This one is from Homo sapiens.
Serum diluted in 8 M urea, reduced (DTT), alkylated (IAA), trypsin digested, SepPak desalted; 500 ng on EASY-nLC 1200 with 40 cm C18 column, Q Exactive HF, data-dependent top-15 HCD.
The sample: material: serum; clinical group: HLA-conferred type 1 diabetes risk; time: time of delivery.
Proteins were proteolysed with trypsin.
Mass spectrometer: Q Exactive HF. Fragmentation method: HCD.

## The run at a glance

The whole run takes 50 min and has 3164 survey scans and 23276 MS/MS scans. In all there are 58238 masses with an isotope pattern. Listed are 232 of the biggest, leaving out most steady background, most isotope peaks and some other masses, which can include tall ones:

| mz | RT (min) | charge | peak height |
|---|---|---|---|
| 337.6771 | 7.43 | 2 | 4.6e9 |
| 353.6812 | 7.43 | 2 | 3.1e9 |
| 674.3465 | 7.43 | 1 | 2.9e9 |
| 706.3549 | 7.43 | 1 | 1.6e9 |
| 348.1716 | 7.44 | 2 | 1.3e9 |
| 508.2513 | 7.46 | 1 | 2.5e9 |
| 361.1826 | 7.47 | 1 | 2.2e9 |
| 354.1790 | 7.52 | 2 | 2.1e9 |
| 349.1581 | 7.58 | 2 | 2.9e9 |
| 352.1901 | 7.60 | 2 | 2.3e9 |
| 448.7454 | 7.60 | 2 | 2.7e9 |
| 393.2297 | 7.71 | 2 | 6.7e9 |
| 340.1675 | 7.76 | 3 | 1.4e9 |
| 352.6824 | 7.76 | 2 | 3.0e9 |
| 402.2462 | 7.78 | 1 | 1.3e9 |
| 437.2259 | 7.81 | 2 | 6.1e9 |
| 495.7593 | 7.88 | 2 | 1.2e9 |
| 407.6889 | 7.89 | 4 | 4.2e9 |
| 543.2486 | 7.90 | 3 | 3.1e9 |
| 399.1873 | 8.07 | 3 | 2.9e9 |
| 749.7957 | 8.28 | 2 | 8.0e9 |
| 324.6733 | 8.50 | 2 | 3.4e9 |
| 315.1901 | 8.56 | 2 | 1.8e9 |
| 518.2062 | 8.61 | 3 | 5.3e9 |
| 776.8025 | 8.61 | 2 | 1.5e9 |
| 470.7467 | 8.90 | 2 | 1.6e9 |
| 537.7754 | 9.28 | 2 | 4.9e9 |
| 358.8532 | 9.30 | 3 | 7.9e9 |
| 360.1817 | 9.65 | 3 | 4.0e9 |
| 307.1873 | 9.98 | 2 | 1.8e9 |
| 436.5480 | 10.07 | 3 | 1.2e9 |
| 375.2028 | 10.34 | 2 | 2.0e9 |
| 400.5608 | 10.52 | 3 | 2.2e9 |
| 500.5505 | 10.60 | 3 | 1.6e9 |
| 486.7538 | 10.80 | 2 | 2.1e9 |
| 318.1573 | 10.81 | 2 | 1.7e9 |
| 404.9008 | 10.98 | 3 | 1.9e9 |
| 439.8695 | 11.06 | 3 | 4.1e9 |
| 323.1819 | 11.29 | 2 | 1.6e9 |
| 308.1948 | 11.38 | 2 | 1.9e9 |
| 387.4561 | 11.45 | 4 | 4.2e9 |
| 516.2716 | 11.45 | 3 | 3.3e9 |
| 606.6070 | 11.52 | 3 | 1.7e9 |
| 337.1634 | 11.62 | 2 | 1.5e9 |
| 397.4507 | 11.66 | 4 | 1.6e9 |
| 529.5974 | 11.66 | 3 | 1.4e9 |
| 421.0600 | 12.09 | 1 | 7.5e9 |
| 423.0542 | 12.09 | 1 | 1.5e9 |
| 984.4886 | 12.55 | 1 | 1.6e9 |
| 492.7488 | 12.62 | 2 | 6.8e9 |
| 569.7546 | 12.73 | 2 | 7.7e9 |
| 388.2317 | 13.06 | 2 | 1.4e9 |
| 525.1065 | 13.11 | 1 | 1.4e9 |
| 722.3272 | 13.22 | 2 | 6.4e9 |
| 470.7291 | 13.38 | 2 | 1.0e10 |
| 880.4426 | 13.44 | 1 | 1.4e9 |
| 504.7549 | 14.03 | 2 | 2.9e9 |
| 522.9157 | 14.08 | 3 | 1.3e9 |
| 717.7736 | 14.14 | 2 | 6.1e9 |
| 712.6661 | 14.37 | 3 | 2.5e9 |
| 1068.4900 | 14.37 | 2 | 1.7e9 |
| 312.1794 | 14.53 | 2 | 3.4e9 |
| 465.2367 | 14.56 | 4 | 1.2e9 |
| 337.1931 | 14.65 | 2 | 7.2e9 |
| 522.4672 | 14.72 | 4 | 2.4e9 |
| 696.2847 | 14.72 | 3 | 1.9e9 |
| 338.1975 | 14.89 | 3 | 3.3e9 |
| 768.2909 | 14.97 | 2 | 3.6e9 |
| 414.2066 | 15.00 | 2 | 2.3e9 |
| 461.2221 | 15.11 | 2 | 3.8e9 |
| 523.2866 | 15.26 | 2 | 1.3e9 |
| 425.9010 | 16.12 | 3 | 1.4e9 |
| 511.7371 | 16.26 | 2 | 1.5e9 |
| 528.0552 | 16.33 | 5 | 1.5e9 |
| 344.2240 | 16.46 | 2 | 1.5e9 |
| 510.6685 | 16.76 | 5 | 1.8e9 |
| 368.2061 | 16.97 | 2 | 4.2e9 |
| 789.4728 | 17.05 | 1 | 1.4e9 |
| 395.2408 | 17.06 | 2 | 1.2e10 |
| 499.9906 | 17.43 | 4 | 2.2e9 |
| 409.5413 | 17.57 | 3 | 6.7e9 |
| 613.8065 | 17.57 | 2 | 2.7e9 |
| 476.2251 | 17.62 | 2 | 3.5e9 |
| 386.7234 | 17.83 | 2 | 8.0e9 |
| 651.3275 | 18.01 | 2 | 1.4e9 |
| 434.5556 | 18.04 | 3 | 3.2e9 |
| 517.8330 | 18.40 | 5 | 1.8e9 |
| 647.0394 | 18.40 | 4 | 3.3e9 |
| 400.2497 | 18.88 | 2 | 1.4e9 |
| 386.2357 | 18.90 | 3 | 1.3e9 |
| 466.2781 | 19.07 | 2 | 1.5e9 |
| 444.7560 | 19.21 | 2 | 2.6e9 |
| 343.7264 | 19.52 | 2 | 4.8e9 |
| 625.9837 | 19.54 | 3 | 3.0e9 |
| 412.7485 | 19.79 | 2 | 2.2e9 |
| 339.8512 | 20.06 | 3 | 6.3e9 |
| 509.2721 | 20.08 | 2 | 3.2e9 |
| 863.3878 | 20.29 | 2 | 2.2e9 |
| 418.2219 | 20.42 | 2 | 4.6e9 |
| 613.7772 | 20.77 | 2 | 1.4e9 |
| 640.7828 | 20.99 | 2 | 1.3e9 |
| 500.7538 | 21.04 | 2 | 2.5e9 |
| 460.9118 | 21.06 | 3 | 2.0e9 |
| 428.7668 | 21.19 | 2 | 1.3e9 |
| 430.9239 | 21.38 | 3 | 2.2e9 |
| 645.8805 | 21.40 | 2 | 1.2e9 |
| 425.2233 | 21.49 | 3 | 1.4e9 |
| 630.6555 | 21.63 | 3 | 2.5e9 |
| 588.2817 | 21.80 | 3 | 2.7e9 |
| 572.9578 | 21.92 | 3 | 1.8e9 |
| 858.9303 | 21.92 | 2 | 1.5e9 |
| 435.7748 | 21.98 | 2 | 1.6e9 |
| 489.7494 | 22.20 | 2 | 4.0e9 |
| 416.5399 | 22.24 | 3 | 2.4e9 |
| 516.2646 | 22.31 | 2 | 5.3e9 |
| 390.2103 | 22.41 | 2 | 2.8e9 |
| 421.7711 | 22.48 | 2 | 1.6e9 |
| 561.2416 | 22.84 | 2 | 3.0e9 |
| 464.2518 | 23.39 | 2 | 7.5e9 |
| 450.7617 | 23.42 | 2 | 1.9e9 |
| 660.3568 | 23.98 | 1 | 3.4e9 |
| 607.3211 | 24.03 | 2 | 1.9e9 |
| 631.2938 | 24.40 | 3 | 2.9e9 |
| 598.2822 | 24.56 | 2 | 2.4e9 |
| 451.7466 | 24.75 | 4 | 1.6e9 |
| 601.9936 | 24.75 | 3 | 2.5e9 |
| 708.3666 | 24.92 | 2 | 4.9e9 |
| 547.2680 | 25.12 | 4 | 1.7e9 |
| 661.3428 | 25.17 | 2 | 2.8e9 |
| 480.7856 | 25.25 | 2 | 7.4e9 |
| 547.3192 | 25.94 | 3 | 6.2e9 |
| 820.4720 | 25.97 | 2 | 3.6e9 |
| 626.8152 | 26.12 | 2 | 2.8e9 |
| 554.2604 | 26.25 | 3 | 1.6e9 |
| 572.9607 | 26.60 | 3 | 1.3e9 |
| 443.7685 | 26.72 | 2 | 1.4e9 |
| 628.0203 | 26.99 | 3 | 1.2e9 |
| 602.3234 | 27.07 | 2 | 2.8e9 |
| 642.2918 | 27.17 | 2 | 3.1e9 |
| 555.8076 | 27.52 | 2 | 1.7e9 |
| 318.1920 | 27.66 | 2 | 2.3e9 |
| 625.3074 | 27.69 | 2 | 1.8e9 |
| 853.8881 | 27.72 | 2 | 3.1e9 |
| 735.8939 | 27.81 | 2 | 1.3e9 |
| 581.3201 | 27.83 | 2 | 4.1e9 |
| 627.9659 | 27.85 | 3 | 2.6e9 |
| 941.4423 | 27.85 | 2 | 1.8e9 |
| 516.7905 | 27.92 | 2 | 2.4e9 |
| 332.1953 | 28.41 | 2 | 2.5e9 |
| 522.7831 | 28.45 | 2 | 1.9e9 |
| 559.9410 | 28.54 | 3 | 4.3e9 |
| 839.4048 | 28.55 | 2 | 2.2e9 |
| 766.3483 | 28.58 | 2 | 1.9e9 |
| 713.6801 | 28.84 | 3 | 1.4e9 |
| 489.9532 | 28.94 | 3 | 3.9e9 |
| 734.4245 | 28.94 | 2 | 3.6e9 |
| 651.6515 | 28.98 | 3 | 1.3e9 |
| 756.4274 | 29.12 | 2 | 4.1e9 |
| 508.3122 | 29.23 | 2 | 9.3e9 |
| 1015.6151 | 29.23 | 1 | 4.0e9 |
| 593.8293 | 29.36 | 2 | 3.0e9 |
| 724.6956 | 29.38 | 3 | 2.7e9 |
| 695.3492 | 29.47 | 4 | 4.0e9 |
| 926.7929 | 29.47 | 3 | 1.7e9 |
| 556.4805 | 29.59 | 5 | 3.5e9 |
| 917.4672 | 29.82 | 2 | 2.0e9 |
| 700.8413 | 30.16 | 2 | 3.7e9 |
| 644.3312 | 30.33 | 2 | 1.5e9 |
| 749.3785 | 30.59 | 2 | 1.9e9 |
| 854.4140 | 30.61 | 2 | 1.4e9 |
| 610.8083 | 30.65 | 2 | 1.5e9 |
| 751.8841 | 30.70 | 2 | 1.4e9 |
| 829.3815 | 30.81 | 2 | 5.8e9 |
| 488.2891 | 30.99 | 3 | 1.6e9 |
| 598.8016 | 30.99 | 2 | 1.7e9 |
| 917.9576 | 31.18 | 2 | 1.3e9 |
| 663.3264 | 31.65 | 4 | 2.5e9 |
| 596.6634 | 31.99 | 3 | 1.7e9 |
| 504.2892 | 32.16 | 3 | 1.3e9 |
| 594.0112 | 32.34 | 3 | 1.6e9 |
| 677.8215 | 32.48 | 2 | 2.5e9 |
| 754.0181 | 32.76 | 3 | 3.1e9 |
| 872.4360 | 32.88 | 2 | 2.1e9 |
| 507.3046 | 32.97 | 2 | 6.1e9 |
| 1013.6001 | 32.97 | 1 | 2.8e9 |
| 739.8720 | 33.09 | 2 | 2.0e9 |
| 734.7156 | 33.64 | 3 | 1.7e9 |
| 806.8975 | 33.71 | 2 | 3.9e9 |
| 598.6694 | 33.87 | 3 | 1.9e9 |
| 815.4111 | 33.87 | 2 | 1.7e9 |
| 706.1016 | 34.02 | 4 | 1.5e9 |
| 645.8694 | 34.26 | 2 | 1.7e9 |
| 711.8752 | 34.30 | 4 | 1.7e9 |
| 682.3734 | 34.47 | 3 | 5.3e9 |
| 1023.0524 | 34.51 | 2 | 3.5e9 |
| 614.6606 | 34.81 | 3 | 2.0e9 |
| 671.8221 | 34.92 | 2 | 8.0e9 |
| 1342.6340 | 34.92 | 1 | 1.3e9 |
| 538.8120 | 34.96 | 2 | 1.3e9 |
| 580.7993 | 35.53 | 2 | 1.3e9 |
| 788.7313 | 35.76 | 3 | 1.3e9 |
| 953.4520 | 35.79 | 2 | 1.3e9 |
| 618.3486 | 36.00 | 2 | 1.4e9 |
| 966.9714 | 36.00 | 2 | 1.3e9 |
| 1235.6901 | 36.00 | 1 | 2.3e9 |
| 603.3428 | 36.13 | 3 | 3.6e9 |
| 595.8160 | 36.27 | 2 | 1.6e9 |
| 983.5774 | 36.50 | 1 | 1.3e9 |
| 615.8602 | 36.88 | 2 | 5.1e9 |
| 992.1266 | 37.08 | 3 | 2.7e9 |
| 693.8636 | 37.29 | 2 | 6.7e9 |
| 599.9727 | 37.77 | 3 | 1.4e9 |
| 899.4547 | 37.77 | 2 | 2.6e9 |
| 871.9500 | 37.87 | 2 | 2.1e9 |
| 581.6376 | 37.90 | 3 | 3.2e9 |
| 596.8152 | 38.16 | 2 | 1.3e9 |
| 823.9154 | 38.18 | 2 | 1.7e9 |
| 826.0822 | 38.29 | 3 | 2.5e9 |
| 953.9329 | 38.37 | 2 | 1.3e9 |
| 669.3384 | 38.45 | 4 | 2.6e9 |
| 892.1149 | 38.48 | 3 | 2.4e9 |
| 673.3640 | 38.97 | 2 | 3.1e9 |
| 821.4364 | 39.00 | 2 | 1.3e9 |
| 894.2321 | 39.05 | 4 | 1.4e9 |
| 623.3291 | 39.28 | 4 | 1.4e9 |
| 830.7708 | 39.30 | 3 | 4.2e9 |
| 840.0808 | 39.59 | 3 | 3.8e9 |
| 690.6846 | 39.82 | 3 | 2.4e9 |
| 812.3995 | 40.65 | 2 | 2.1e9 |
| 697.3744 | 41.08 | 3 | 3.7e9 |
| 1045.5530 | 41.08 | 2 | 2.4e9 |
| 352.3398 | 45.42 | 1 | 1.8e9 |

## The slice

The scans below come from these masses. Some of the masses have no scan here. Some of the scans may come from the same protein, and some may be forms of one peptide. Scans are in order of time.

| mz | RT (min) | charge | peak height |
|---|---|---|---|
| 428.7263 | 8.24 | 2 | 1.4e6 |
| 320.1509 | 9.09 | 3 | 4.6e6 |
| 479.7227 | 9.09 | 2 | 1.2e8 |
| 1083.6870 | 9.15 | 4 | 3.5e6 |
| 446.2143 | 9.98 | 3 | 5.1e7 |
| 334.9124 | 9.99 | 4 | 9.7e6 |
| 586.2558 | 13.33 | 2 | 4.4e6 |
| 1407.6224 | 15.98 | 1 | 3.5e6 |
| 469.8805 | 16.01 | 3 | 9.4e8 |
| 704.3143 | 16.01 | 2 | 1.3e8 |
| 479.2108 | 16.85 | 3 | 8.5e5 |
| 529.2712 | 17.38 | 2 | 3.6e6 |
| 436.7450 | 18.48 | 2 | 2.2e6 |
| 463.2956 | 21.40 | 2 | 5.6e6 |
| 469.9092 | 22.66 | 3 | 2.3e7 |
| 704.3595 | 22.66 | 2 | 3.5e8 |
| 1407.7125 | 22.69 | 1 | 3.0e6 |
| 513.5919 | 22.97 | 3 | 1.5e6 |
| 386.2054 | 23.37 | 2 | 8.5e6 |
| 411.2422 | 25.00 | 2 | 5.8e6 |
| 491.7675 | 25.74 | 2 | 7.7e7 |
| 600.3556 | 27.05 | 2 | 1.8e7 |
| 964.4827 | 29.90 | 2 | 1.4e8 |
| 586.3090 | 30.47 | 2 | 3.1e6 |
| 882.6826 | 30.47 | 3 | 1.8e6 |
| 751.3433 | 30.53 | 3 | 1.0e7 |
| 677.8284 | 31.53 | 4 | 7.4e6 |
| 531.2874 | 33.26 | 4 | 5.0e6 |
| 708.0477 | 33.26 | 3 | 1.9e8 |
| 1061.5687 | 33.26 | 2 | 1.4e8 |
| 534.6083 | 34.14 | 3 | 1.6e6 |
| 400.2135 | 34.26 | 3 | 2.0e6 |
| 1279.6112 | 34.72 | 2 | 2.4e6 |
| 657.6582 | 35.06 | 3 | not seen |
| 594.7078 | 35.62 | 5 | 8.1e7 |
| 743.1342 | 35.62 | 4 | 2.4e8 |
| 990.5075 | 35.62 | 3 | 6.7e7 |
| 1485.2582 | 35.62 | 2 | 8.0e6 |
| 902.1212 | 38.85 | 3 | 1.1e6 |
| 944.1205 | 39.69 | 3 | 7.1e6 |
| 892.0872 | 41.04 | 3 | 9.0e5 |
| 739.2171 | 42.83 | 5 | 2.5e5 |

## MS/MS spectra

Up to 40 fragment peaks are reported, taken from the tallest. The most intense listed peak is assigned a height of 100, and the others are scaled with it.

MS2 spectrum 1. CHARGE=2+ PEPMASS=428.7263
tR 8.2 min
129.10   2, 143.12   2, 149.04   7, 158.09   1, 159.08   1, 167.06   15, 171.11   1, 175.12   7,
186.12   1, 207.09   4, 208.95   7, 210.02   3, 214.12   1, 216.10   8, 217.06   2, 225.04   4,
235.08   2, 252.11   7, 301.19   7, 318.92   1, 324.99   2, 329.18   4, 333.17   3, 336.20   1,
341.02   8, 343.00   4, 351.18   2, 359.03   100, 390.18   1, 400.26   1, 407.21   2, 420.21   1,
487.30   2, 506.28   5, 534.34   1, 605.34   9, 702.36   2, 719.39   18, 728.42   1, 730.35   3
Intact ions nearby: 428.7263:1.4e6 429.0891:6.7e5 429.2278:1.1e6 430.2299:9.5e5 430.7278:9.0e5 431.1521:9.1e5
Interpretation: HNVVTMR (prob. 99%)
Fragment matches:
- 158.09: y1-NH3+
- 175.12: y1+
- 235.08: b2-NH3+
- 252.11: b2+
- 333.17: b3-H2O+
- 351.18: b3+
- 390.18: y3-NH3+
- 407.21: y3+
- 420.21: precursor-NH3++
- 506.28: y4+
- 605.34: y5+
- 702.36: y6-NH3+
- 719.39: y6+

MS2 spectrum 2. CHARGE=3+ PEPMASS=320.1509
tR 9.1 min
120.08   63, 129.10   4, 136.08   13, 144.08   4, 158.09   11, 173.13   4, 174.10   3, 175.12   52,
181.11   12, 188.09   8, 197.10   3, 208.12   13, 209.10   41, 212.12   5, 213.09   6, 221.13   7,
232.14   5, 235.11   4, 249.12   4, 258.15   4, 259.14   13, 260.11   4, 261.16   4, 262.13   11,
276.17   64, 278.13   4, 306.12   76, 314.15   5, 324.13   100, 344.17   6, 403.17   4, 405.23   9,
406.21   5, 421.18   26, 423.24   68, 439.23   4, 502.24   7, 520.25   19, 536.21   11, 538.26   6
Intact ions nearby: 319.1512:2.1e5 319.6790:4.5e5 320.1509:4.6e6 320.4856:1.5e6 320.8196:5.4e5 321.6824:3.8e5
Interpretation: HADPDFTR (prob. 99%)
Fragment matches:
- 120.08: imm. F
- 158.09: y1-NH3+
- 175.12: y1+
- 181.11: a2+
- 209.10: b2+
- 212.12: y3++
- 213.09: internal DP
- 221.13: internal FT-CO
- 249.12: internal FT
- 258.15: y2-H2O+
- 259.14: y2-NH3+
- 276.17: y2+
- 306.12: b3-H2O+
- 314.15: precursor-H2O+++
- 324.13: b3+
- 403.17: b4-H2O+
- 405.23: y3-H2O+
- 406.21: y3-NH3+
- 421.18: b4+
- 423.24: y3+
- 520.25: y4-H2O+
- 536.21: b5+
- 538.26: y4+

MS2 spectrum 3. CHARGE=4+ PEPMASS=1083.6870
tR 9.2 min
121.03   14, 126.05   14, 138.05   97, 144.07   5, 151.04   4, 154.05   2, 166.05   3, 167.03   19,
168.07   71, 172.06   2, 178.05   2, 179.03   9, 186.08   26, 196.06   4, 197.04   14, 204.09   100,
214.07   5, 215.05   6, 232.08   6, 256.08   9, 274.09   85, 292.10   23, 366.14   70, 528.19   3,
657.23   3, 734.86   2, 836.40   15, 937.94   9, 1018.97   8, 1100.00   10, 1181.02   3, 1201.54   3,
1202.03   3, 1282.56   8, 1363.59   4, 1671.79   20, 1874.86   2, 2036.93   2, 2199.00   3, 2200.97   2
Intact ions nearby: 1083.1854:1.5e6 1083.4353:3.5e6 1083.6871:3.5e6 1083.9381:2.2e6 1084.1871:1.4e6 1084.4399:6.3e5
Interpretation: unassigned

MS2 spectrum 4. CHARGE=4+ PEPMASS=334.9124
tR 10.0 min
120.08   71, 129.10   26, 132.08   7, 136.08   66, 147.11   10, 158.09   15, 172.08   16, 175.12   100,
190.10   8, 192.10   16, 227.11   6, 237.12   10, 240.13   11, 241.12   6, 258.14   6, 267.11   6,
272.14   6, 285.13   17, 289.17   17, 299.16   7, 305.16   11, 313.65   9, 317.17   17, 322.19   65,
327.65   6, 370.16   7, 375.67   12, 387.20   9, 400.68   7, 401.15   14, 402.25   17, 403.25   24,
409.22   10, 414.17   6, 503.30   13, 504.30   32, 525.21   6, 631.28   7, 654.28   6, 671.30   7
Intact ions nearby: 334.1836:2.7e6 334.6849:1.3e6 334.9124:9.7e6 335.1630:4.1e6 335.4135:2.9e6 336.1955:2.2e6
Interpretation: KEEFHEQSFR (prob. 99%)
Fragment matches:
- 120.08: imm. F
- 158.09: y1-NH3+
- 175.12: y1+
- 240.13: b2-H2O+
- 241.12: b2-NH3+
- 258.14: b2+
- 267.11: internal HE
- 285.13: internal FH
- 305.16: y2-NH3+
- 322.19: y2+
- 327.65: b5-NH3++
- 370.16: b3-NH3+
- 400.68: b6++
- 409.22: y3+
- 414.17: internal EFH
- 654.28: b5-NH3+
- 671.30: b5+

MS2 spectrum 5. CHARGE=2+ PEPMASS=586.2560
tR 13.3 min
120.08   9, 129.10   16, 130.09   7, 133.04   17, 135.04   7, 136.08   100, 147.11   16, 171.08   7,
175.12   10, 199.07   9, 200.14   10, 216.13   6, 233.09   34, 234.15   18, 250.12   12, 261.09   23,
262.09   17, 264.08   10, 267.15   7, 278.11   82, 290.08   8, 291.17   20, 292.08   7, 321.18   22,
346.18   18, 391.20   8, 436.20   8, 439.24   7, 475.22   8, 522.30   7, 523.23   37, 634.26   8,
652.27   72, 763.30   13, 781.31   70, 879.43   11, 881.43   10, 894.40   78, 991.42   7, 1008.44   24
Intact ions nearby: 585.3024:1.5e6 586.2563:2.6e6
Interpretation: YNLEESC[Carbamidomethyl]TR (prob. 99%)
Fragment matches:
- 133.04: imm. C(cam)
- 136.08: imm. Y
- 175.12: y1+
- 250.12: a2+
- 261.09: b2-NH3+
- 262.09: internal C[Carbamidomethyl]T
- 278.11: b2+
- 391.20: b3+
- 436.20: y3+
- 523.23: y4+
- 634.26: y5-H2O+
- 652.27: y5+
- 763.30: y6-H2O+
- 781.31: y6+
- 894.40: y7+
- 991.42: y8-NH3+
- 1008.44: y8+

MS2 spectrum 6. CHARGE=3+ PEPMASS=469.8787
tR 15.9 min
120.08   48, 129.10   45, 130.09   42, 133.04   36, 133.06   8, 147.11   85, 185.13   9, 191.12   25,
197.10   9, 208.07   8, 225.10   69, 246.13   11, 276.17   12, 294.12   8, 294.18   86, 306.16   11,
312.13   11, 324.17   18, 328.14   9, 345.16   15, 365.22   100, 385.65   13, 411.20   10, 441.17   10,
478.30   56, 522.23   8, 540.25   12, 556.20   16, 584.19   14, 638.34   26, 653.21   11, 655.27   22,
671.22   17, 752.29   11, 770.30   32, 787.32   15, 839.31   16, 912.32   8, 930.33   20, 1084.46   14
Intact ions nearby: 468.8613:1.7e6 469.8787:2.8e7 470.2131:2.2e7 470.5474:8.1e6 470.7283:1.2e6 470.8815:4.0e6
Interpretation: VSHSEDDC[Carbamidomethyl]LAFK (prob. 99%)
Fragment matches:
- 120.08: imm. F
- 129.10: y1-H2O+
- 130.09: y1-NH3+
- 133.04: imm. C(cam)
- 147.11: y1+
- 185.13: internal LA
- 197.10: internal SH-CO
- 225.10: internal SH
- 276.17: y2-H2O+
- 294.12: internal SHS-H2O
- 294.18: y2+
- 306.16: b3-H2O+
- 312.13: internal SHS
- 324.17: b3+
- 328.14: b6++
- 345.16: internal C[Carbamidomethyl]LA
- 365.22: y3+
- 385.65: b7++
- 411.20: b4+
- 441.17: internal SHSE
- 478.30: y4+
- 522.23: b5-H2O+
- 540.25: b5+
- 638.34: y5+
- 655.27: b6+
- 752.29: b7-H2O+
- 770.30: b7+
- 912.32: b8-H2O+
- 930.33: b8+
- 1084.46: y9+

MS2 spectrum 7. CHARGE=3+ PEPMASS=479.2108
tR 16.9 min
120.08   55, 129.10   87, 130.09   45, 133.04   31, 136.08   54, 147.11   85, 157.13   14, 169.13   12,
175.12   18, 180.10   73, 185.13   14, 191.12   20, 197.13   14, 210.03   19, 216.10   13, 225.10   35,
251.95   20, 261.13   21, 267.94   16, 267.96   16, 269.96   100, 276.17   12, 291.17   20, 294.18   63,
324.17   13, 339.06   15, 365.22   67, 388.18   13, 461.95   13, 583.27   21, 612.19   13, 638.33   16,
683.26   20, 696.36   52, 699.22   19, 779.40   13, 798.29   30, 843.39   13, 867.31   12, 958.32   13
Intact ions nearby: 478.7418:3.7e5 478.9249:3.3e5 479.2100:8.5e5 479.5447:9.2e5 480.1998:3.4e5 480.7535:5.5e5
Compared with scan 6, this peptide measures about 28.00 Da heavier. Recurring here: scan 6's b3+, y1+, y2+, y3+ and y5+. Moved by the same mass: that scan's b6+ to 683.26, b7+ to 798.29, b8+ to 958.32.
Interpretation: VSHS[Formyl]EDDC[Carbamidomethyl]LAFK (prob. 55%) / [Formyl]-VSHSEDDC[Carbamidomethyl]LAFK (prob. 15%) / VS[Formyl]HSEDDC[Carbamidomethyl]LAFK (prob. 15%)
Fragment matches for the first candidate:
- 120.08: imm. F
- 129.10: y1-H2O+
- 130.09: y1-NH3+
- 133.04: imm. C(cam)
- 147.11: y1+
- 276.17: y2-H2O+
- 294.18: y2+
- 324.17: b3+
- 365.22: y3+
- 638.33: y5+
- 683.26: b6+
- 798.29: b7+
- 958.32: b8+

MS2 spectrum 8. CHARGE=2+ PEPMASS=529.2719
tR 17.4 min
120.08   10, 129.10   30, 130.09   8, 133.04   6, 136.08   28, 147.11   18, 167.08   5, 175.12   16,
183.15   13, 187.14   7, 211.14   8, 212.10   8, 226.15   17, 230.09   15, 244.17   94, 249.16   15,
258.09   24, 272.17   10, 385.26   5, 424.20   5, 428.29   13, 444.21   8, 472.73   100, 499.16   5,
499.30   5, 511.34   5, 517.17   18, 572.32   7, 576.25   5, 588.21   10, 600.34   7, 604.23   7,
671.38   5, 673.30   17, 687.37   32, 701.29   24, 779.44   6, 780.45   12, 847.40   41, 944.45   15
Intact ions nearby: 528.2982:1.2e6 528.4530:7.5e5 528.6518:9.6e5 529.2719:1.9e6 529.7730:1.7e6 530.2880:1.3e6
Interpretation: IT[Dehydrated]C[Carbamidomethyl]SGEALPK (prob. 35%) / ITC[Carbamidomethyl]S[Dehydrated]GEALPK (prob. 30%) / ITC[Carbamidomethyl]SGE[Dehydrated]ALPK (prob. 25%)
Fragment matches for the first candidate:
- 129.10: y1-H2O+
- 130.09: y1-NH3+
- 133.04: imm. C(cam)
- 147.11: y1+
- 226.15: y2-H2O+
- 244.17: y2+
- 428.29: y4+
- 472.73: y9++
- 673.30: a7+
- 701.29: b7+
- 944.45: y9+

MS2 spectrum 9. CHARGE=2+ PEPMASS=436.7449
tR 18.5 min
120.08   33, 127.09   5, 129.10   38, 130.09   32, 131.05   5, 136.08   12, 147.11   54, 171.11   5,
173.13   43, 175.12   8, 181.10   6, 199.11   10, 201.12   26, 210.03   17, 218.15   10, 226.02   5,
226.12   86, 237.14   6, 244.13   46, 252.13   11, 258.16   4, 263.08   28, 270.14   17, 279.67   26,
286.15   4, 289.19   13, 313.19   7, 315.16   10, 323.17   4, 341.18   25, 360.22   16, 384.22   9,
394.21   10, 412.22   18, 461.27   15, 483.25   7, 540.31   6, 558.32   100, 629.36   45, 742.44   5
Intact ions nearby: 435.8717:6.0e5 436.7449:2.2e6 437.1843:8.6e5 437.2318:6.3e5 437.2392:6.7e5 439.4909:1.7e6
Interpretation: [Carbamyl]-SLAPTAAAK (prob. 90%)
Fragment matches:
- 129.10: y1-H2O+
- 130.09: y1-NH3+
- 131.05: b1+
- 147.11: y1+
- 171.11: internal PT-CO
- 181.10: internal PT-H2O
- 199.11: internal PT
- 201.12: y2-NH3+
- 218.15: y2+
- 226.12: b2-H2O+
- 244.13: b2+
- 252.13: internal APT-H2O
- 270.14: internal APT
- 279.67: y6++
- 289.19: y3+
- 315.16: b3+
- 341.18: internal APTA
- 360.22: y4+
- 384.22: a4+
- 394.21: b4-H2O+
- 412.22: b4+
- 461.27: y5+
- 540.31: y6-H2O+
- 558.32: y6+
- 629.36: y7+
- 742.44: y8+

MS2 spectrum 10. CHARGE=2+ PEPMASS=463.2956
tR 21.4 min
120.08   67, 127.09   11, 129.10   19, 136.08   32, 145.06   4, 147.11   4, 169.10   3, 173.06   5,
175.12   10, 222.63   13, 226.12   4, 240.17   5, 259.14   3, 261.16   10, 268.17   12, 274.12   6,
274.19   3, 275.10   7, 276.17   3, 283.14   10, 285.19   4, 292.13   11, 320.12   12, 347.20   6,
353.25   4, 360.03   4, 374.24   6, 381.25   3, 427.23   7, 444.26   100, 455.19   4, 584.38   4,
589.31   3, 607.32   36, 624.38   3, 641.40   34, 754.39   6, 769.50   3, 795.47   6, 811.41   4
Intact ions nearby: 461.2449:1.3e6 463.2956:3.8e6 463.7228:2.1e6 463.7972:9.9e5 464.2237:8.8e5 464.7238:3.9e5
Interpretation: [Carbamyl]-LKGPLLNK (prob. 70%) / LK[Carbamyl]GPLLNK (prob. 20%)
Fragment matches for the first candidate:
- 129.10: a1+
- 147.11: y1+
- 261.16: y2+
- 268.17: b2-NH3+
- 285.19: b2+
- 374.24: y3+
- 381.25: internal GPLL
- 584.38: y5+
- 624.38: y6-NH3+
- 641.40: y6+
- 769.50: y7+

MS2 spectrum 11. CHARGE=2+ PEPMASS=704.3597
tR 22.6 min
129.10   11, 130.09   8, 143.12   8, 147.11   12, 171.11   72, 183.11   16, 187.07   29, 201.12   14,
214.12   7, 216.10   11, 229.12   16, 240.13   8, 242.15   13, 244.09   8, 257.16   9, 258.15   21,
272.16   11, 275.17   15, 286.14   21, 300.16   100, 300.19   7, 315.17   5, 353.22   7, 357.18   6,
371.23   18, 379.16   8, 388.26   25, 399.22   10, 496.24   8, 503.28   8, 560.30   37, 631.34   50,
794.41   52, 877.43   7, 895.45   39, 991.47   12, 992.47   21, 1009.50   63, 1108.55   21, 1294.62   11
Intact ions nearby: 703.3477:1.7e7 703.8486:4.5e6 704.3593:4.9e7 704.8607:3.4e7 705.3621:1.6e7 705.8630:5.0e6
Interpretation: LGEVNTYAGDLQK (prob. 99%)
Fragment matches:
- 129.10: y1-H2O+
- 130.09: y1-NH3+
- 143.12: a2+
- 147.11: y1+
- 171.11: b2+
- 187.07: internal GE
- 201.12: internal EV-CO
- 214.12: internal VN
- 216.10: internal NT
- 229.12: internal EV
- 242.15: internal LQ
- 244.09: internal AGD
- 257.16: y2-H2O+
- 258.15: y2-NH3+
- 272.16: a3+
- 275.17: y2+
- 286.14: internal GEV
- 300.16: b3+
- 315.17: internal VNT
- 357.18: internal DLQ
- 371.23: y3-NH3+
- 379.16: internal NTY
- 388.26: y3+
- 399.22: b4+
- 496.24: b5-NH3+
- 503.28: y4+
- 560.30: y5+
- 631.34: y6+
- 794.41: y7+
- 895.45: y8+
- 992.47: y9-NH3+
- 1009.50: y9+
- 1294.62: y12+

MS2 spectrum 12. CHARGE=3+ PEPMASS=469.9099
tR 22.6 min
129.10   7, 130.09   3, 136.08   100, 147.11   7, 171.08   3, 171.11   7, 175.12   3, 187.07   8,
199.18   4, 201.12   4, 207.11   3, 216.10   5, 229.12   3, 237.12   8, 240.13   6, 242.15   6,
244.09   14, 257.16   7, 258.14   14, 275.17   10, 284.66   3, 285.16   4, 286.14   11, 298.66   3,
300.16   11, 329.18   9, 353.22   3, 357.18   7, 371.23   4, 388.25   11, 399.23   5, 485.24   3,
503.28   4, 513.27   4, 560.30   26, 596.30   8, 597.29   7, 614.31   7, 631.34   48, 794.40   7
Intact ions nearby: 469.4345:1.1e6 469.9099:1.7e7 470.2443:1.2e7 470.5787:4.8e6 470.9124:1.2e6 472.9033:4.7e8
The same neutral mass as scan 11, at another charge and at about the same time. Recurring here: that scan's b4+, y1+, y2+, y3+, y4+, y5+, y6+ and y7+.
Interpretation: LGEVNTYAGDLQK (prob. 99%)
Fragment matches:
- 129.10: y1-H2O+
- 130.09: y1-NH3+
- 136.08: imm. Y
- 147.11: y1+
- 171.11: b2+
- 187.07: internal GE
- 201.12: internal EV-CO
- 216.10: internal NT
- 229.12: internal EV
- 242.15: internal LQ
- 244.09: internal AGD
- 257.16: y2-H2O+
- 258.14: y2-NH3+
- 275.17: y2+
- 286.14: internal GEV
- 300.16: b3+
- 357.18: internal DLQ
- 371.23: y3-NH3+
- 388.25: y3+
- 399.23: b4+
- 503.28: y4+
- 513.27: b5+
- 560.30: y5+
- 596.30: b6-H2O+
- 597.29: b6-NH3+
- 614.31: b6+
- 631.34: y6+
- 794.40: y7+

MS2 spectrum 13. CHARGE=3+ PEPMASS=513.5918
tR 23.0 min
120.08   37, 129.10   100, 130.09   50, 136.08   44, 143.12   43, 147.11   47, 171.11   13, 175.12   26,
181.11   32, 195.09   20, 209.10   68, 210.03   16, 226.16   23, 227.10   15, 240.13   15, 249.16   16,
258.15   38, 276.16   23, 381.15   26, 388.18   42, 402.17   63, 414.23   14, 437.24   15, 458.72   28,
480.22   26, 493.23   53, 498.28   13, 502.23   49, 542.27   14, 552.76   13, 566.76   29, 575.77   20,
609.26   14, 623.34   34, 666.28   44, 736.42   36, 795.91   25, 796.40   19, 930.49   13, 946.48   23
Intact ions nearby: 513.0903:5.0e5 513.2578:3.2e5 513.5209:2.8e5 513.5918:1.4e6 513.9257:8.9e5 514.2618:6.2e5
Interpretation: HAGDVEGHLSFLEK (prob. 99%)
Fragment matches:
- 120.08: imm. F
- 129.10: y1-H2O+
- 130.09: y1-NH3+
- 147.11: y1+
- 181.11: a2+
- 195.09: internal GH
- 209.10: b2+
- 258.15: y2-H2O+
- 276.16: y2+
- 381.15: b4+
- 402.17: b8++
- 437.24: y7++
- 458.72: b9++
- 480.22: b5+
- 493.23: b10-H2O++
- 502.23: b10++
- 566.76: b11-H2O++
- 575.77: b11++
- 609.26: b6+
- 623.34: y5+
- 666.28: b7+
- 736.42: y6+

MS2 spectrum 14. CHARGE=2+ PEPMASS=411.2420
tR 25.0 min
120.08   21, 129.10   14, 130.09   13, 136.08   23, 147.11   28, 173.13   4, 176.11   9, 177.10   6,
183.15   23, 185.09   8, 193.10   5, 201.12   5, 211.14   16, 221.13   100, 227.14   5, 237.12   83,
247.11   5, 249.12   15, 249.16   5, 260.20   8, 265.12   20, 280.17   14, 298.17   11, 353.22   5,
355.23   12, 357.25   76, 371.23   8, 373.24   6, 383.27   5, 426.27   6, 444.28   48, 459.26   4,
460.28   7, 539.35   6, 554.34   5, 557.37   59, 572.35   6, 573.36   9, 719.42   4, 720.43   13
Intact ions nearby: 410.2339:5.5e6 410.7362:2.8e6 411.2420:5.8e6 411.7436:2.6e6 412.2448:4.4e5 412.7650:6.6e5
Interpretation: unassigned

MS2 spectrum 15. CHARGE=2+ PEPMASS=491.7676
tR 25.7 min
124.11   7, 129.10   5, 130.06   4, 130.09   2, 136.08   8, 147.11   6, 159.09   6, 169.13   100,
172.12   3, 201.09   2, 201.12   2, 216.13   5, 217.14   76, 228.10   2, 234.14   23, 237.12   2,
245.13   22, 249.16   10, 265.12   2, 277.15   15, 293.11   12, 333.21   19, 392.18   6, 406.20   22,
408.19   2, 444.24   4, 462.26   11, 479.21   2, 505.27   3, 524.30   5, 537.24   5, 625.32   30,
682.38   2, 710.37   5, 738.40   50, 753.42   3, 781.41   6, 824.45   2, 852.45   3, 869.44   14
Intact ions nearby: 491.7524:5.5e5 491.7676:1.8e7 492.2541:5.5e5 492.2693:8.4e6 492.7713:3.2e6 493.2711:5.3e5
Interpretation: LMIYEVSK (prob. 99%)
Fragment matches:
- 129.10: y1-H2O+
- 130.09: y1-NH3+
- 136.08: imm. Y
- 147.11: y1+
- 216.13: y2-H2O+
- 217.14: a2+
- 234.14: y2+
- 245.13: b2+
- 249.16: internal IY-CO
- 265.12: internal YE-CO
- 277.15: internal IY
- 293.11: internal YE
- 333.21: y3+
- 392.18: internal YEV
- 406.20: internal IYE
- 408.19: internal MIY
- 444.24: y4-H2O+
- 462.26: y4+
- 479.21: internal YEVS
- 505.27: internal IYEV
- 537.24: internal MIYE
- 625.32: y5+
- 738.40: y6+
- 869.44: y7+

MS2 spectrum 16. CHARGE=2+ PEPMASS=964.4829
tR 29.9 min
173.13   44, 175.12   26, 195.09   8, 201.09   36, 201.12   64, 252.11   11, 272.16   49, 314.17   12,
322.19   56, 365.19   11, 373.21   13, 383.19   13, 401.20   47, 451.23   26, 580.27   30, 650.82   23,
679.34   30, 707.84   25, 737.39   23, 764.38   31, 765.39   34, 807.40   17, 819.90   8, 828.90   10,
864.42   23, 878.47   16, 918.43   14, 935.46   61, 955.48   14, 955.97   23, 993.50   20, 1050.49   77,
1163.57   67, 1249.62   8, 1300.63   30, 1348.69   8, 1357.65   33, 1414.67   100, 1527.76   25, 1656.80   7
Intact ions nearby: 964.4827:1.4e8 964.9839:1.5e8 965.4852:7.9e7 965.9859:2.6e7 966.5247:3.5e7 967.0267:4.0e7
Interpretation: SLAELGGHLDQQVEEFR (prob. 99%)
Fragment matches:
- 173.13: a2+
- 175.12: y1+
- 195.09: internal GH
- 201.09: internal AE
- 201.12: b2+
- 252.11: internal GGH
- 272.16: b3+
- 314.17: internal LAE
- 322.19: y2+
- 365.19: internal LGGH
- 373.21: a4+
- 401.20: b4+
- 451.23: y3+
- 580.27: y4+
- 650.82: y10++
- 679.34: y5+
- 707.84: y12++
- 737.39: a8+
- 764.38: y13++
- 765.39: b8+
- 807.40: y6+
- 819.90: y14-H2O++
- 828.90: y14++
- 864.42: y15++
- 878.47: b9+
- 918.43: y7-NH3+
- 935.46: y7+
- 955.48: precursor-H2O++
- 955.97: precursor-NH3++
- 993.50: b10+
- 1050.49: y8+
- 1163.57: y9+
- 1249.62: b12+
- 1300.63: y10+
- 1348.69: b13+
- 1357.65: y11+
- 1414.67: y12+
- 1527.76: y13+
- 1656.80: y14+

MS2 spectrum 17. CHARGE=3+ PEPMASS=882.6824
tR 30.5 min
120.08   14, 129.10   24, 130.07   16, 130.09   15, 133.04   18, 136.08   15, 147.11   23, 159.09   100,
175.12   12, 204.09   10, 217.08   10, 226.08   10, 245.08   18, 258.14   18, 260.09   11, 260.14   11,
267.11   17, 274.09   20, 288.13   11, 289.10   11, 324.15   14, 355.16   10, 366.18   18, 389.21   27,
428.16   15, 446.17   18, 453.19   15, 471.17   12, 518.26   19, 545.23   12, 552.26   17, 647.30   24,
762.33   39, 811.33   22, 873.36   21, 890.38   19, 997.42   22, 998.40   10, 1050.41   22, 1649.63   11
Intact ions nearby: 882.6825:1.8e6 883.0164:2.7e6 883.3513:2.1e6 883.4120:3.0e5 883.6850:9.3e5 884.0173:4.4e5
Interpretation: [Carbamyl]-DTWVEHWPEEDEC[Carbamidomethyl]QDEENQK (prob. 85%)
Fragment matches:
- 129.10: y1-H2O+
- 130.09: y1-NH3+
- 133.04: imm. C(cam)
- 147.11: y1+
- 159.09: imm. W
- 217.08: internal ED-CO
- 245.08: internal ED
- 258.14: y2-NH3+
- 260.09: b2+
- 260.14: internal TW-CO
- 267.11: internal EH
- 288.13: internal TW
- 289.10: internal C[Carbamidomethyl]Q
- 324.15: internal HW
- 366.18: internal VEH
- 389.21: y3+
- 428.16: b3-H2O+
- 446.17: b3+
- 453.19: internal EHW
- 471.17: internal PEED
- 518.26: y4+
- 545.23: b4+
- 552.26: internal WVEH
- 647.30: y5+
- 762.33: y6+
- 811.33: b6+
- 873.36: y7-NH3+
- 890.38: y7+
- 997.42: b7+
- 1050.41: y8+
- 1649.63: y13+

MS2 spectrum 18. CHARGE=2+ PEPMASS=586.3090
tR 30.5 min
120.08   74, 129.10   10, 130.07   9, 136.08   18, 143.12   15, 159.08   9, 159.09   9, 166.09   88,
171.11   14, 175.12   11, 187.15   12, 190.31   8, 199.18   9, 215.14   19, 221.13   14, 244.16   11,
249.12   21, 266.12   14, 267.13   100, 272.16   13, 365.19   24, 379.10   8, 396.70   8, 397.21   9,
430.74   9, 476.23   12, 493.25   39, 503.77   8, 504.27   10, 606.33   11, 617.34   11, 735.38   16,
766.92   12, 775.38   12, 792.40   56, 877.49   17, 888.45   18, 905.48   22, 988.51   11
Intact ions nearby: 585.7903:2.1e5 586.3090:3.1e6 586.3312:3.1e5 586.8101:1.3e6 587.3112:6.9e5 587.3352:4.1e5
Interpretation: LNHQLEGLTF (prob. 99%)
Fragment matches:
- 120.08: imm. F
- 143.12: internal GL-CO
- 166.09: y1+
- 171.11: internal GL
- 187.15: internal LT-CO
- 215.14: internal LT
- 249.12: y2-H2O+
- 266.12: internal HQ
- 267.13: y2+
- 272.16: internal GLT
- 365.19: b3+
- 396.70: b7++
- 476.23: b4-NH3+
- 493.25: b4+
- 503.77: b9++
- 606.33: b5+
- 735.38: b6+
- 775.38: b7-NH3+
- 792.40: b7+
- 877.49: a8+
- 888.45: b8-NH3+
- 905.48: b8+
- 988.51: b9-H2O+

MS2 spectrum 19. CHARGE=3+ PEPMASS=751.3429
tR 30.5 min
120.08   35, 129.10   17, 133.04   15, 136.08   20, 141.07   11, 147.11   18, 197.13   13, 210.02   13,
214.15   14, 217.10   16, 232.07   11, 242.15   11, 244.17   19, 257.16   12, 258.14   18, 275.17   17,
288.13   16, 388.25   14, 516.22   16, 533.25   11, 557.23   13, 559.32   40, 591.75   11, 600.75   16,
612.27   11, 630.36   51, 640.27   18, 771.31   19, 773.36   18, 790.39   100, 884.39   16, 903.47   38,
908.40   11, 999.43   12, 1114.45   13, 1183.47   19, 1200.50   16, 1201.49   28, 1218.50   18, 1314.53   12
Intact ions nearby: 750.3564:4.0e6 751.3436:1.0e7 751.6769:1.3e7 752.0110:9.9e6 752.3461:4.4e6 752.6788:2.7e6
Interpretation: QLYDHMIDDSMIC[Carbamidomethyl]AGNLQK (prob. 99%)
Fragment matches:
- 129.10: y1-H2O+
- 133.04: imm. C(cam)
- 136.08: imm. Y
- 147.11: y1+
- 214.15: a2+
- 232.07: internal C[Carbamidomethyl]A
- 242.15: b2+
- 257.16: y2-H2O+
- 258.14: y2-NH3+
- 275.17: y2+
- 388.25: y3+
- 557.23: b9-H2O++
- 559.32: y5+
- 600.75: b10-H2O++
- 630.36: y6+
- 640.27: b5-NH3+
- 771.31: b6-NH3+
- 773.36: y7-NH3+
- 790.39: y7+
- 884.39: b7-NH3+
- 903.47: y8+
- 999.43: b8-NH3+
- 1114.45: b9-NH3+
- 1200.50: b10-H2O+
- 1201.49: b10-NH3+
- 1218.50: b10+

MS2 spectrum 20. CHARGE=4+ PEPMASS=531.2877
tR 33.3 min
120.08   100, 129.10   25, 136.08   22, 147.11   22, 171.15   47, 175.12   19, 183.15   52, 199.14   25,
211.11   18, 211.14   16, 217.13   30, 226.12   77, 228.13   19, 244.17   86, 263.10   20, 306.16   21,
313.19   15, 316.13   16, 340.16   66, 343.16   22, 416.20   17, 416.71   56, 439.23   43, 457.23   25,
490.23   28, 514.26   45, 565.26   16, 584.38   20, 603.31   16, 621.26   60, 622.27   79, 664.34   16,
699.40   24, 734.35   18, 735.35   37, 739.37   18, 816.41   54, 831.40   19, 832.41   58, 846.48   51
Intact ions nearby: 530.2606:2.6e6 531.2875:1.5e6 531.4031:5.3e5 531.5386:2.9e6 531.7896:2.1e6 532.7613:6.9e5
Interpretation: VVNNSPQPQNVVFDVQIPK (prob. 99%)
Fragment matches:
- 120.08: imm. F
- 129.10: y1-H2O+
- 147.11: y1+
- 171.15: a2+
- 199.14: b2+
- 244.17: y2+
- 313.19: b3+
- 316.13: internal NNS
- 340.16: internal PQN
- 343.16: internal DVQ
- 439.23: internal PQNV
- 490.23: internal FDVQ
- 514.26: b5+
- 584.38: y5+
- 664.34: internal PQPQNV
- 699.40: y6+
- 739.37: b7+
- 846.48: y7+

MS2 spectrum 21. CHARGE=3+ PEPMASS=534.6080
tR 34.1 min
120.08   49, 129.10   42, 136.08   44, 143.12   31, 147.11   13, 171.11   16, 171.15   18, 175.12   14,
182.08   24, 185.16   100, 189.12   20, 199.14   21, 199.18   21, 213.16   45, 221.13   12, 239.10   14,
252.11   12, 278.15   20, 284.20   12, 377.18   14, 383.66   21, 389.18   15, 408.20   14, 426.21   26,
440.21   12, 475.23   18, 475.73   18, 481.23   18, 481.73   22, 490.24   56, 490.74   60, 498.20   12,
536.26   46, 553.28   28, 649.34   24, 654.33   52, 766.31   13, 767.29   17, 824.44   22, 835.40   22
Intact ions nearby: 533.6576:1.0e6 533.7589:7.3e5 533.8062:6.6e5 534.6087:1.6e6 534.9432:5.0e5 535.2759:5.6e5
Interpretation: [Carbamyl]-LNHQLEGLTFQMK (prob. 85%)
Fragment matches:
- 120.08: imm. F
- 129.10: a1+
- 147.11: y1+
- 278.15: y2+
- 377.18: internal TFQ
- 389.18: y3-NH3+
- 408.20: b3+
- 536.26: b4+
- 553.28: y4+
- 649.34: b5+
- 654.33: y5+
- 824.44: y7+
- 835.40: b7+

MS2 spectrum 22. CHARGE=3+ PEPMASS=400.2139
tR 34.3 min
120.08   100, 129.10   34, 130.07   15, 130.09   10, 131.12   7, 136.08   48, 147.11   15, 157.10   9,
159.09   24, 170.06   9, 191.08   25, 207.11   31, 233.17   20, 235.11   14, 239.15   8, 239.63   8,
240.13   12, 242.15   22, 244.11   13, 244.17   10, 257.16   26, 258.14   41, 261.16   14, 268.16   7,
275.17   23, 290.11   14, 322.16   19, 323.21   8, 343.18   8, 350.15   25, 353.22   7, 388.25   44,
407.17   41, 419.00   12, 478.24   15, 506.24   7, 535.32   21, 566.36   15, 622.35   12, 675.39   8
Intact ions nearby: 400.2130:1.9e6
Interpretation: YWGVASFLQK (prob. 99%)
Fragment matches:
- 120.08: imm. F
- 129.10: y1-H2O+
- 130.09: y1-NH3+
- 136.08: imm. Y
- 147.11: y1+
- 157.10: internal GV
- 159.09: imm. W
- 207.11: internal SF-CO
- 233.17: internal FL-CO
- 235.11: internal SF
- 242.15: internal LQ
- 244.11: internal WG
- 257.16: y2-H2O+
- 258.14: y2-NH3+
- 261.16: internal FL
- 268.16: y4++
- 275.17: y2+
- 322.16: a2+
- 343.18: internal WGV
- 350.15: b2+
- 388.25: y3+
- 407.17: b3+
- 478.24: a4+
- 506.24: b4+
- 535.32: y4+
- 622.35: y5+
- 675.39: y6-H2O+

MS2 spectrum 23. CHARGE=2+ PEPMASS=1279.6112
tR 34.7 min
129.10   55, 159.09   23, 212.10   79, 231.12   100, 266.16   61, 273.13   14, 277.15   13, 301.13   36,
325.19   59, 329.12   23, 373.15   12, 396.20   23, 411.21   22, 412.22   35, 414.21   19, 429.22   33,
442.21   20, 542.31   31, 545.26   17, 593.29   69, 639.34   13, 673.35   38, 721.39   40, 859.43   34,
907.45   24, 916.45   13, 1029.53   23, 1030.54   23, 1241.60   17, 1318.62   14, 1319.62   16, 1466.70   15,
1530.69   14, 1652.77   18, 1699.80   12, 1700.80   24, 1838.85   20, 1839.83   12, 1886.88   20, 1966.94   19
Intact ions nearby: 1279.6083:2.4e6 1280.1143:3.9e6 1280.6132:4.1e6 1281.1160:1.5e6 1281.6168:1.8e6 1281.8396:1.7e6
Interpretation: KHYLMWGLSSDFWGEKPNLSY (prob. 99%)
Fragment matches:
- 159.09: imm. W
- 266.16: b2+
- 325.19: internal PNL
- 373.15: internal WGE
- 411.21: b3-H2O+
- 412.22: internal GEKP
- 414.21: internal HYL
- 429.22: b3+
- 542.31: b4+
- 545.26: internal HYLM
- 593.29: y5+
- 673.35: b5+
- 721.39: y6+
- 859.43: b6+
- 907.45: y8+
- 916.45: b7+
- 1029.53: b8+
- 1030.54: b8+ isotope
- 1318.62: b11+
- 1319.62: b11+ isotope
- 1699.80: y15+
- 1700.80: y15+ isotope

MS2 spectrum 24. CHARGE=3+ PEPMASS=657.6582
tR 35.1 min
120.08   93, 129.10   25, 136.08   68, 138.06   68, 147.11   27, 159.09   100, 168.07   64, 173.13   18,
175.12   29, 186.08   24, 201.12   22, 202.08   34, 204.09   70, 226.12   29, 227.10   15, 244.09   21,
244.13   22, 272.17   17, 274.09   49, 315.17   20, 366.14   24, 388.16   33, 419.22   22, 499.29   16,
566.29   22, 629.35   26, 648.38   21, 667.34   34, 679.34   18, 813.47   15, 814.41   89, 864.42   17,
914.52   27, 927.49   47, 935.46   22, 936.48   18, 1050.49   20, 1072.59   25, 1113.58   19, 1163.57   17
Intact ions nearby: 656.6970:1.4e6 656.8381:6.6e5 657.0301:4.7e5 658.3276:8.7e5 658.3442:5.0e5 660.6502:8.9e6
Compared with scan 16, the neutral mass is about 43.00 Da heavier. Recurring here: scan 16's y1+, y5+, y7+, y8+, y9+ and y15++. Shifted by that mass: scan 16's b2+ to 244.13, b3+ to 315.17.
Interpretation: [Carbamyl]-SLAELGGHLDQQVEEFR (prob. 80%)
Fragment matches:
- 120.08: imm. F
- 175.12: y1+
- 226.12: y3++
- 244.13: b2+
- 315.17: b3+
- 679.34: y5+
- 864.42: y15++
- 935.46: y7+
- 1050.49: y8+
- 1163.57: y9+

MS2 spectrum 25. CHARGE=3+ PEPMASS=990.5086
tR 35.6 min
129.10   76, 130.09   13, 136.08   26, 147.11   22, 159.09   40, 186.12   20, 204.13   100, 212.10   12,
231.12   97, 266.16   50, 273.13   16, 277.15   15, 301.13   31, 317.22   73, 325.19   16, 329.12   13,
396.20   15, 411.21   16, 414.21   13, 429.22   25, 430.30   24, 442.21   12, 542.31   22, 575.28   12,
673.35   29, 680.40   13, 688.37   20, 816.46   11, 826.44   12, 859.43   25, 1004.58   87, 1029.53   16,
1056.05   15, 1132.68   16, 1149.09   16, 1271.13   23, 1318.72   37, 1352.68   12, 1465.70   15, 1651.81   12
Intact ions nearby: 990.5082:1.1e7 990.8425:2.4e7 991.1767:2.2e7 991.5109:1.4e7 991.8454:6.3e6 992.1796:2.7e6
Relative to scan 23, this peptide measures about 411.30 Da heavier. Shared peaks include scan 23's b2+, b3+, b4+, b5+, b6+ and b8+. Shifted by that mass: that scan's y5+ to 1004.58 (y9+ here), y6+ to 1132.68 (y10+ here).
Interpretation: KHYLMWGLSSDFWGEKPNLSYIIGK (prob. 99%)
Fragment matches:
- 129.10: y1-H2O+
- 130.09: y1-NH3+
- 136.08: imm. Y
- 147.11: y1+
- 159.09: imm. W
- 186.12: y2-H2O+
- 204.13: y2+
- 212.10: internal PN
- 266.16: b2+
- 273.13: internal HY-CO
- 277.15: internal YL
- 301.13: internal HY
- 317.22: y3+
- 325.19: internal PNL
- 411.21: b3-H2O+
- 414.21: internal HYL
- 429.22: b3+
- 430.30: y4+
- 542.31: b4+
- 575.28: internal PNLSY
- 673.35: b5+
- 680.40: y6+
- 688.37: internal PNLSYI
- 826.44: y14++
- 859.43: b6+
- 1004.58: y9+
- 1029.53: b8+
- 1056.05: y19++
- 1132.68: y10+
- 1149.09: y20++
- 1352.68: y23++
- 1465.70: b12+

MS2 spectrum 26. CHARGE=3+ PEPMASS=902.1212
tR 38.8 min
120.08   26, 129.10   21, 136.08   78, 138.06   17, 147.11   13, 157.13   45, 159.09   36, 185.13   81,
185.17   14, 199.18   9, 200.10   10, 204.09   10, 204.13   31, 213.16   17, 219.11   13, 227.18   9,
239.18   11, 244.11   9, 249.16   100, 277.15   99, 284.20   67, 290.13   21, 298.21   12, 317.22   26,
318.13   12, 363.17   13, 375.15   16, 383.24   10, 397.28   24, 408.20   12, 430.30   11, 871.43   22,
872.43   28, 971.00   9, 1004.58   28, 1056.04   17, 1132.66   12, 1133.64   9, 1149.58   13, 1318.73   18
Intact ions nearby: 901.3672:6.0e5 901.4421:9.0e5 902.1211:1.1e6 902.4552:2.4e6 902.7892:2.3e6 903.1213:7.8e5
Compared with scan 25, this peptide measures about 265.16 Da lighter. Shared peaks include that scan's y1+, y2+, y3+, y4+, y9+ and y19++. Moved by the same mass: scan 25's b4+ to 277.15 (b2+ here), b5+ to 408.20 (b3+ here).
Interpretation: YLMWGLSSDFWGEKPNLSYIIGK (prob. 99%)
Fragment matches:
- 120.08: imm. F
- 129.10: y1-H2O+
- 136.08: imm. Y
- 147.11: y1+
- 159.09: imm. W
- 199.18: internal II-CO
- 204.13: y2+
- 227.18: internal II
- 244.11: internal WG
- 249.16: a2+
- 277.15: b2+
- 284.20: internal IIG
- 317.22: y3+
- 318.13: internal MW
- 375.15: internal MWG
- 408.20: b3+
- 430.30: y4+
- 971.00: y17++
- 1004.58: y9+
- 1056.04: y19++
- 1318.73: y12+

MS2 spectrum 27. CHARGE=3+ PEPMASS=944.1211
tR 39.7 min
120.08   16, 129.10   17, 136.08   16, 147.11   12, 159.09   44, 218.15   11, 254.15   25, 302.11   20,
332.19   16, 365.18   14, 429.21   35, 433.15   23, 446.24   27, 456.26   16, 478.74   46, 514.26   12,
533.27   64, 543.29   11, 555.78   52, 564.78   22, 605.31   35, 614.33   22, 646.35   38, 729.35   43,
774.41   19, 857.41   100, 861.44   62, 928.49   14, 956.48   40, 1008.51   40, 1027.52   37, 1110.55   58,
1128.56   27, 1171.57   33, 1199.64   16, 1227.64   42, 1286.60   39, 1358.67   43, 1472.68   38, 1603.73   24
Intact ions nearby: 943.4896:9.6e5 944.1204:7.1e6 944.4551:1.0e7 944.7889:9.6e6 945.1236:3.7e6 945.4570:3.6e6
Interpretation: RAEVSADQVATVMWDYFSQLSNNAK (prob. 99%)
Fragment matches:
- 120.08: imm. F
- 129.10: y1-H2O+
- 136.08: imm. Y
- 147.11: y1+
- 159.09: imm. W
- 218.15: y2+
- 302.11: internal WD
- 332.19: y3+
- 365.18: b7++
- 429.21: b8++
- 433.15: internal MWD
- 446.24: y4+
- 456.26: b4+
- 478.74: b9++
- 514.26: b10++
- 533.27: y5+
- 543.29: b5+
- 555.78: b11-H2O++
- 564.78: b11++
- 605.31: b12-H2O++
- 614.33: b6+
- 646.35: y6+
- 729.35: b7+
- 774.41: y7+
- 857.41: b8+
- 861.44: y8+
- 928.49: a9+
- 956.48: b9+
- 1008.51: y9+
- 1027.52: b10+
- 1110.55: b11-H2O+
- 1128.56: b11+
- 1171.57: y10+
- 1199.64: a12+
- 1227.64: b12+
- 1286.60: y11+
- 1358.67: b13+
- 1472.68: y12+
- 1603.73: y13+

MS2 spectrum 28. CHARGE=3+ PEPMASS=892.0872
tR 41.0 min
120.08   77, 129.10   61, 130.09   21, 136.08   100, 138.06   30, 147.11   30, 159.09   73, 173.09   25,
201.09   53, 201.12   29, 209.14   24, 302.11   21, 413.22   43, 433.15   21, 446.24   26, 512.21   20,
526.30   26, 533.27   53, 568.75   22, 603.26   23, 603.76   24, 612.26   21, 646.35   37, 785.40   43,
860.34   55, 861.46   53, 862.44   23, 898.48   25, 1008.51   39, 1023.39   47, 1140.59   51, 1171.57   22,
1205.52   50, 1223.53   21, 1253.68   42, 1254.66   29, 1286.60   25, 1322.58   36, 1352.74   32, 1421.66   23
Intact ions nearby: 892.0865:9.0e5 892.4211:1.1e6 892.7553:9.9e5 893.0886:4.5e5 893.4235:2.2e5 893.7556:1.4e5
Compared with scan 27, the neutral mass is about 156.10 Da lighter. The peaks in common include scan 27's y1+, y4+, y5+, y6+, y8+, y9+, y10+ and y11+.
Interpretation: AEVSADQVATVMWDYFSQLSNNAK (prob. 90%)
Fragment matches:
- 120.08: imm. F
- 129.10: y1-H2O+
- 130.09: y1-NH3+
- 136.08: imm. Y
- 147.11: y1+
- 159.09: imm. W
- 173.09: a2+
- 201.09: b2+
- 201.12: y2-NH3+
- 302.11: internal WD
- 433.15: internal MWD
- 446.24: y4+
- 533.27: y5+
- 646.35: y6+
- 861.46: y8+
- 1008.51: y9+
- 1171.57: y10+
- 1286.60: y11+

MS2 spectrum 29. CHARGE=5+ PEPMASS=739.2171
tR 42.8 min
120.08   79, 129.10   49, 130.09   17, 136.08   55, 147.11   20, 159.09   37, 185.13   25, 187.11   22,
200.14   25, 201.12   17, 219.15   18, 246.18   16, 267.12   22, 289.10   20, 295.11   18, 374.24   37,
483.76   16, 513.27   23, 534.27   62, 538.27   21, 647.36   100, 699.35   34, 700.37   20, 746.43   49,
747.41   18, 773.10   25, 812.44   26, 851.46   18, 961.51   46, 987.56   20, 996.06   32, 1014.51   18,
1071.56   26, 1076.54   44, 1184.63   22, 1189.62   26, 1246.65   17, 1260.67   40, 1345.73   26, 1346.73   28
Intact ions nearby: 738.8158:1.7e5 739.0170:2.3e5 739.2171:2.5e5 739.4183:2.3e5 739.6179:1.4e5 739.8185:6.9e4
Interpretation: RAPSTWLTAYVVKVFSLAVNLIAIDSQVLC[Carbamidomethyl]GAVK picked at isotope +2 (prob. 98%)
Fragment matches:
- 120.08: imm. F
- 129.10: y1-H2O+
- 130.09: y1-NH3+
- 136.08: imm. Y
- 147.11: y1+
- 159.09: imm. W
- 185.13: internal LA
- 201.12: internal SL
- 246.18: y2+
- 289.10: internal C[Carbamidomethyl]GA
- 374.24: y4+
- 483.76: b9-H2O++
- 513.27: b5+
- 534.27: y5+
- 647.36: y6+
- 699.35: b6+
- 746.43: y7+
- 773.10: b21+++
- 812.44: b7+
- 961.51: y9+
- 987.56: b18-NH3++
- 996.06: b18++
- 1076.54: y10+
- 1189.62: y11+
- 1246.65: b11+
- 1260.67: y12+
- 1345.73: b12+
- 1346.73: b12+ isotope

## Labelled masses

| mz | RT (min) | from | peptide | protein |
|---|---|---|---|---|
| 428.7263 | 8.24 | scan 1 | HNVVTMR | ITIH3 |
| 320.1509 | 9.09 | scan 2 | HADPDFTR | ITIH2 |
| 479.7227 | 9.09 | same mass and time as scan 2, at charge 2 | HADPDFTR | ITIH2 |
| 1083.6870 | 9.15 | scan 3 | unknown | - |
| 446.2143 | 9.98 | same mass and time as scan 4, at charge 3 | KEEFHEQSFR | HABP2 |
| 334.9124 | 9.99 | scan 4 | KEEFHEQSFR | HABP2 |
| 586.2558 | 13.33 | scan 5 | YNLEESC[Carbamidomethyl]TR | C3 |
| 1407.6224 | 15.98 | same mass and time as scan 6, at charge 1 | VSHSEDDC[Carbamidomethyl]LAFK | C3 |
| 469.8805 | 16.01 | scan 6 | VSHSEDDC[Carbamidomethyl]LAFK | C3 |
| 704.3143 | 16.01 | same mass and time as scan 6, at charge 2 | VSHSEDDC[Carbamidomethyl]LAFK | C3 |
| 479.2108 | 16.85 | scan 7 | VSHS[Formyl]EDDC[Carbamidomethyl]LAFK (site uncertain) | C3 |
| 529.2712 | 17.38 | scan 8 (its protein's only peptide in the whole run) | IT[Dehydrated]C[Carbamidomethyl]SGEALPK (site uncertain) | IGLV3-16 (rests on one peptide) |
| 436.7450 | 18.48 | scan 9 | [Carbamyl]-SLAPTAAAK | ITIH2 |
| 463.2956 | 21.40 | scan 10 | [Carbamyl]-LKGPLLNK (site uncertain) | C3 |
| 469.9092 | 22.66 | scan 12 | LGEVNTYAGDLQK | APOA4 |
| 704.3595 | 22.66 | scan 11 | LGEVNTYAGDLQK | APOA4 |
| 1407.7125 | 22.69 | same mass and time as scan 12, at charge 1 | LGEVNTYAGDLQK | APOA4 |
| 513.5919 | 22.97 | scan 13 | HAGDVEGHLSFLEK | APOA4 |
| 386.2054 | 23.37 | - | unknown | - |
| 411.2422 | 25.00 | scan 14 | unknown | - |
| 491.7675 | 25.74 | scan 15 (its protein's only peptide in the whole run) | LMIYEVSK | IGLV2-8 (rests on one peptide) |
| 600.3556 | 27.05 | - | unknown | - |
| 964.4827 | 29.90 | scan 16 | SLAELGGHLDQQVEEFR | APOA4 |
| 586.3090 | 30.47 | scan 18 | LNHQLEGLTF | APOA4 |
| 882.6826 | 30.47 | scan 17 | [Carbamyl]-DTWVEHWPEEDEC[Carbamidomethyl]QDEENQK | C3 |
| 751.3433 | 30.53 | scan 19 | QLYDHMIDDSMIC[Carbamidomethyl]AGNLQK | HABP2 |
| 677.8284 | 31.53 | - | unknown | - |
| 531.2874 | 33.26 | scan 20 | VVNNSPQPQNVVFDVQIPK | ITIH2 |
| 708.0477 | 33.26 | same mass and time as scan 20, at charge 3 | VVNNSPQPQNVVFDVQIPK | ITIH2 |
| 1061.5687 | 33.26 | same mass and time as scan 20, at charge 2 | VVNNSPQPQNVVFDVQIPK | ITIH2 |
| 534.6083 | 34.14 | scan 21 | [Carbamyl]-LNHQLEGLTFQMK | APOA4 |
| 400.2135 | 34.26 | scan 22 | YWGVASFLQK | RBP4 |
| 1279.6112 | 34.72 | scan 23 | KHYLMWGLSSDFWGEKPNLSY | C3 |
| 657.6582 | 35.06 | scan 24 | [Carbamyl]-SLAELGGHLDQQVEEFR (uncertain) | APOA4, if the peptide is right |
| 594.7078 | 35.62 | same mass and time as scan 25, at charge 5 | KHYLMWGLSSDFWGEKPNLSYIIGK | C3 |
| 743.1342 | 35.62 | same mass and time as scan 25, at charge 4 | KHYLMWGLSSDFWGEKPNLSYIIGK | C3 |
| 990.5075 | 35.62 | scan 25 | KHYLMWGLSSDFWGEKPNLSYIIGK | C3 |
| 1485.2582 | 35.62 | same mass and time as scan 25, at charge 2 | KHYLMWGLSSDFWGEKPNLSYIIGK | C3 |
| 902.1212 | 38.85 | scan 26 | YLMWGLSSDFWGEKPNLSYIIGK | C3 |
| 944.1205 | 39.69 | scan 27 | RAEVSADQVATVMWDYFSQLSNNAK | APOA4 |
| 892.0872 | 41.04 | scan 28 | AEVSADQVATVMWDYFSQLSNNAK | APOA4 |
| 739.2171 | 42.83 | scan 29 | RAPSTWLTAYVVKVFSLAVNLIAIDSQVLC[Carbamidomethyl]GAVK picked at isotope +2 | C3 |

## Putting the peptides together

- Scans 2, 9 and 20: 3 peptides of Inter-alpha-trypsin inhibitor heavy chain H2 (ITIH2, P19823). These scans cover residues 94-112, 574-581 and 597-605 of its 946 residues.
- Scans 4 and 19: 2 peptides of Factor VII-activating protease (HABP2, Q14520). These scans cover residues 382-391 and 481-499 of its 560 residues.
- Scans 5, 6, 7, 10, 17, 23, 25, 26 and 29: 8 peptides of Complement C3 (C3, P01024). These scans cover residues 1072-1105, 1202-1209, 1451-1462, 1483-1491 and 1600-1644 of its 1663 residues.
- Scans 11, 12, 13, 16, 18, 21, 27 and 28: 7 peptides of Apolipoprotein A-IV (APOA4, P06727). These scans cover residues 19-43, 66-78, 234-246, 288-304 and 332-345 of its 396 residues. Scan 24 may belong here too.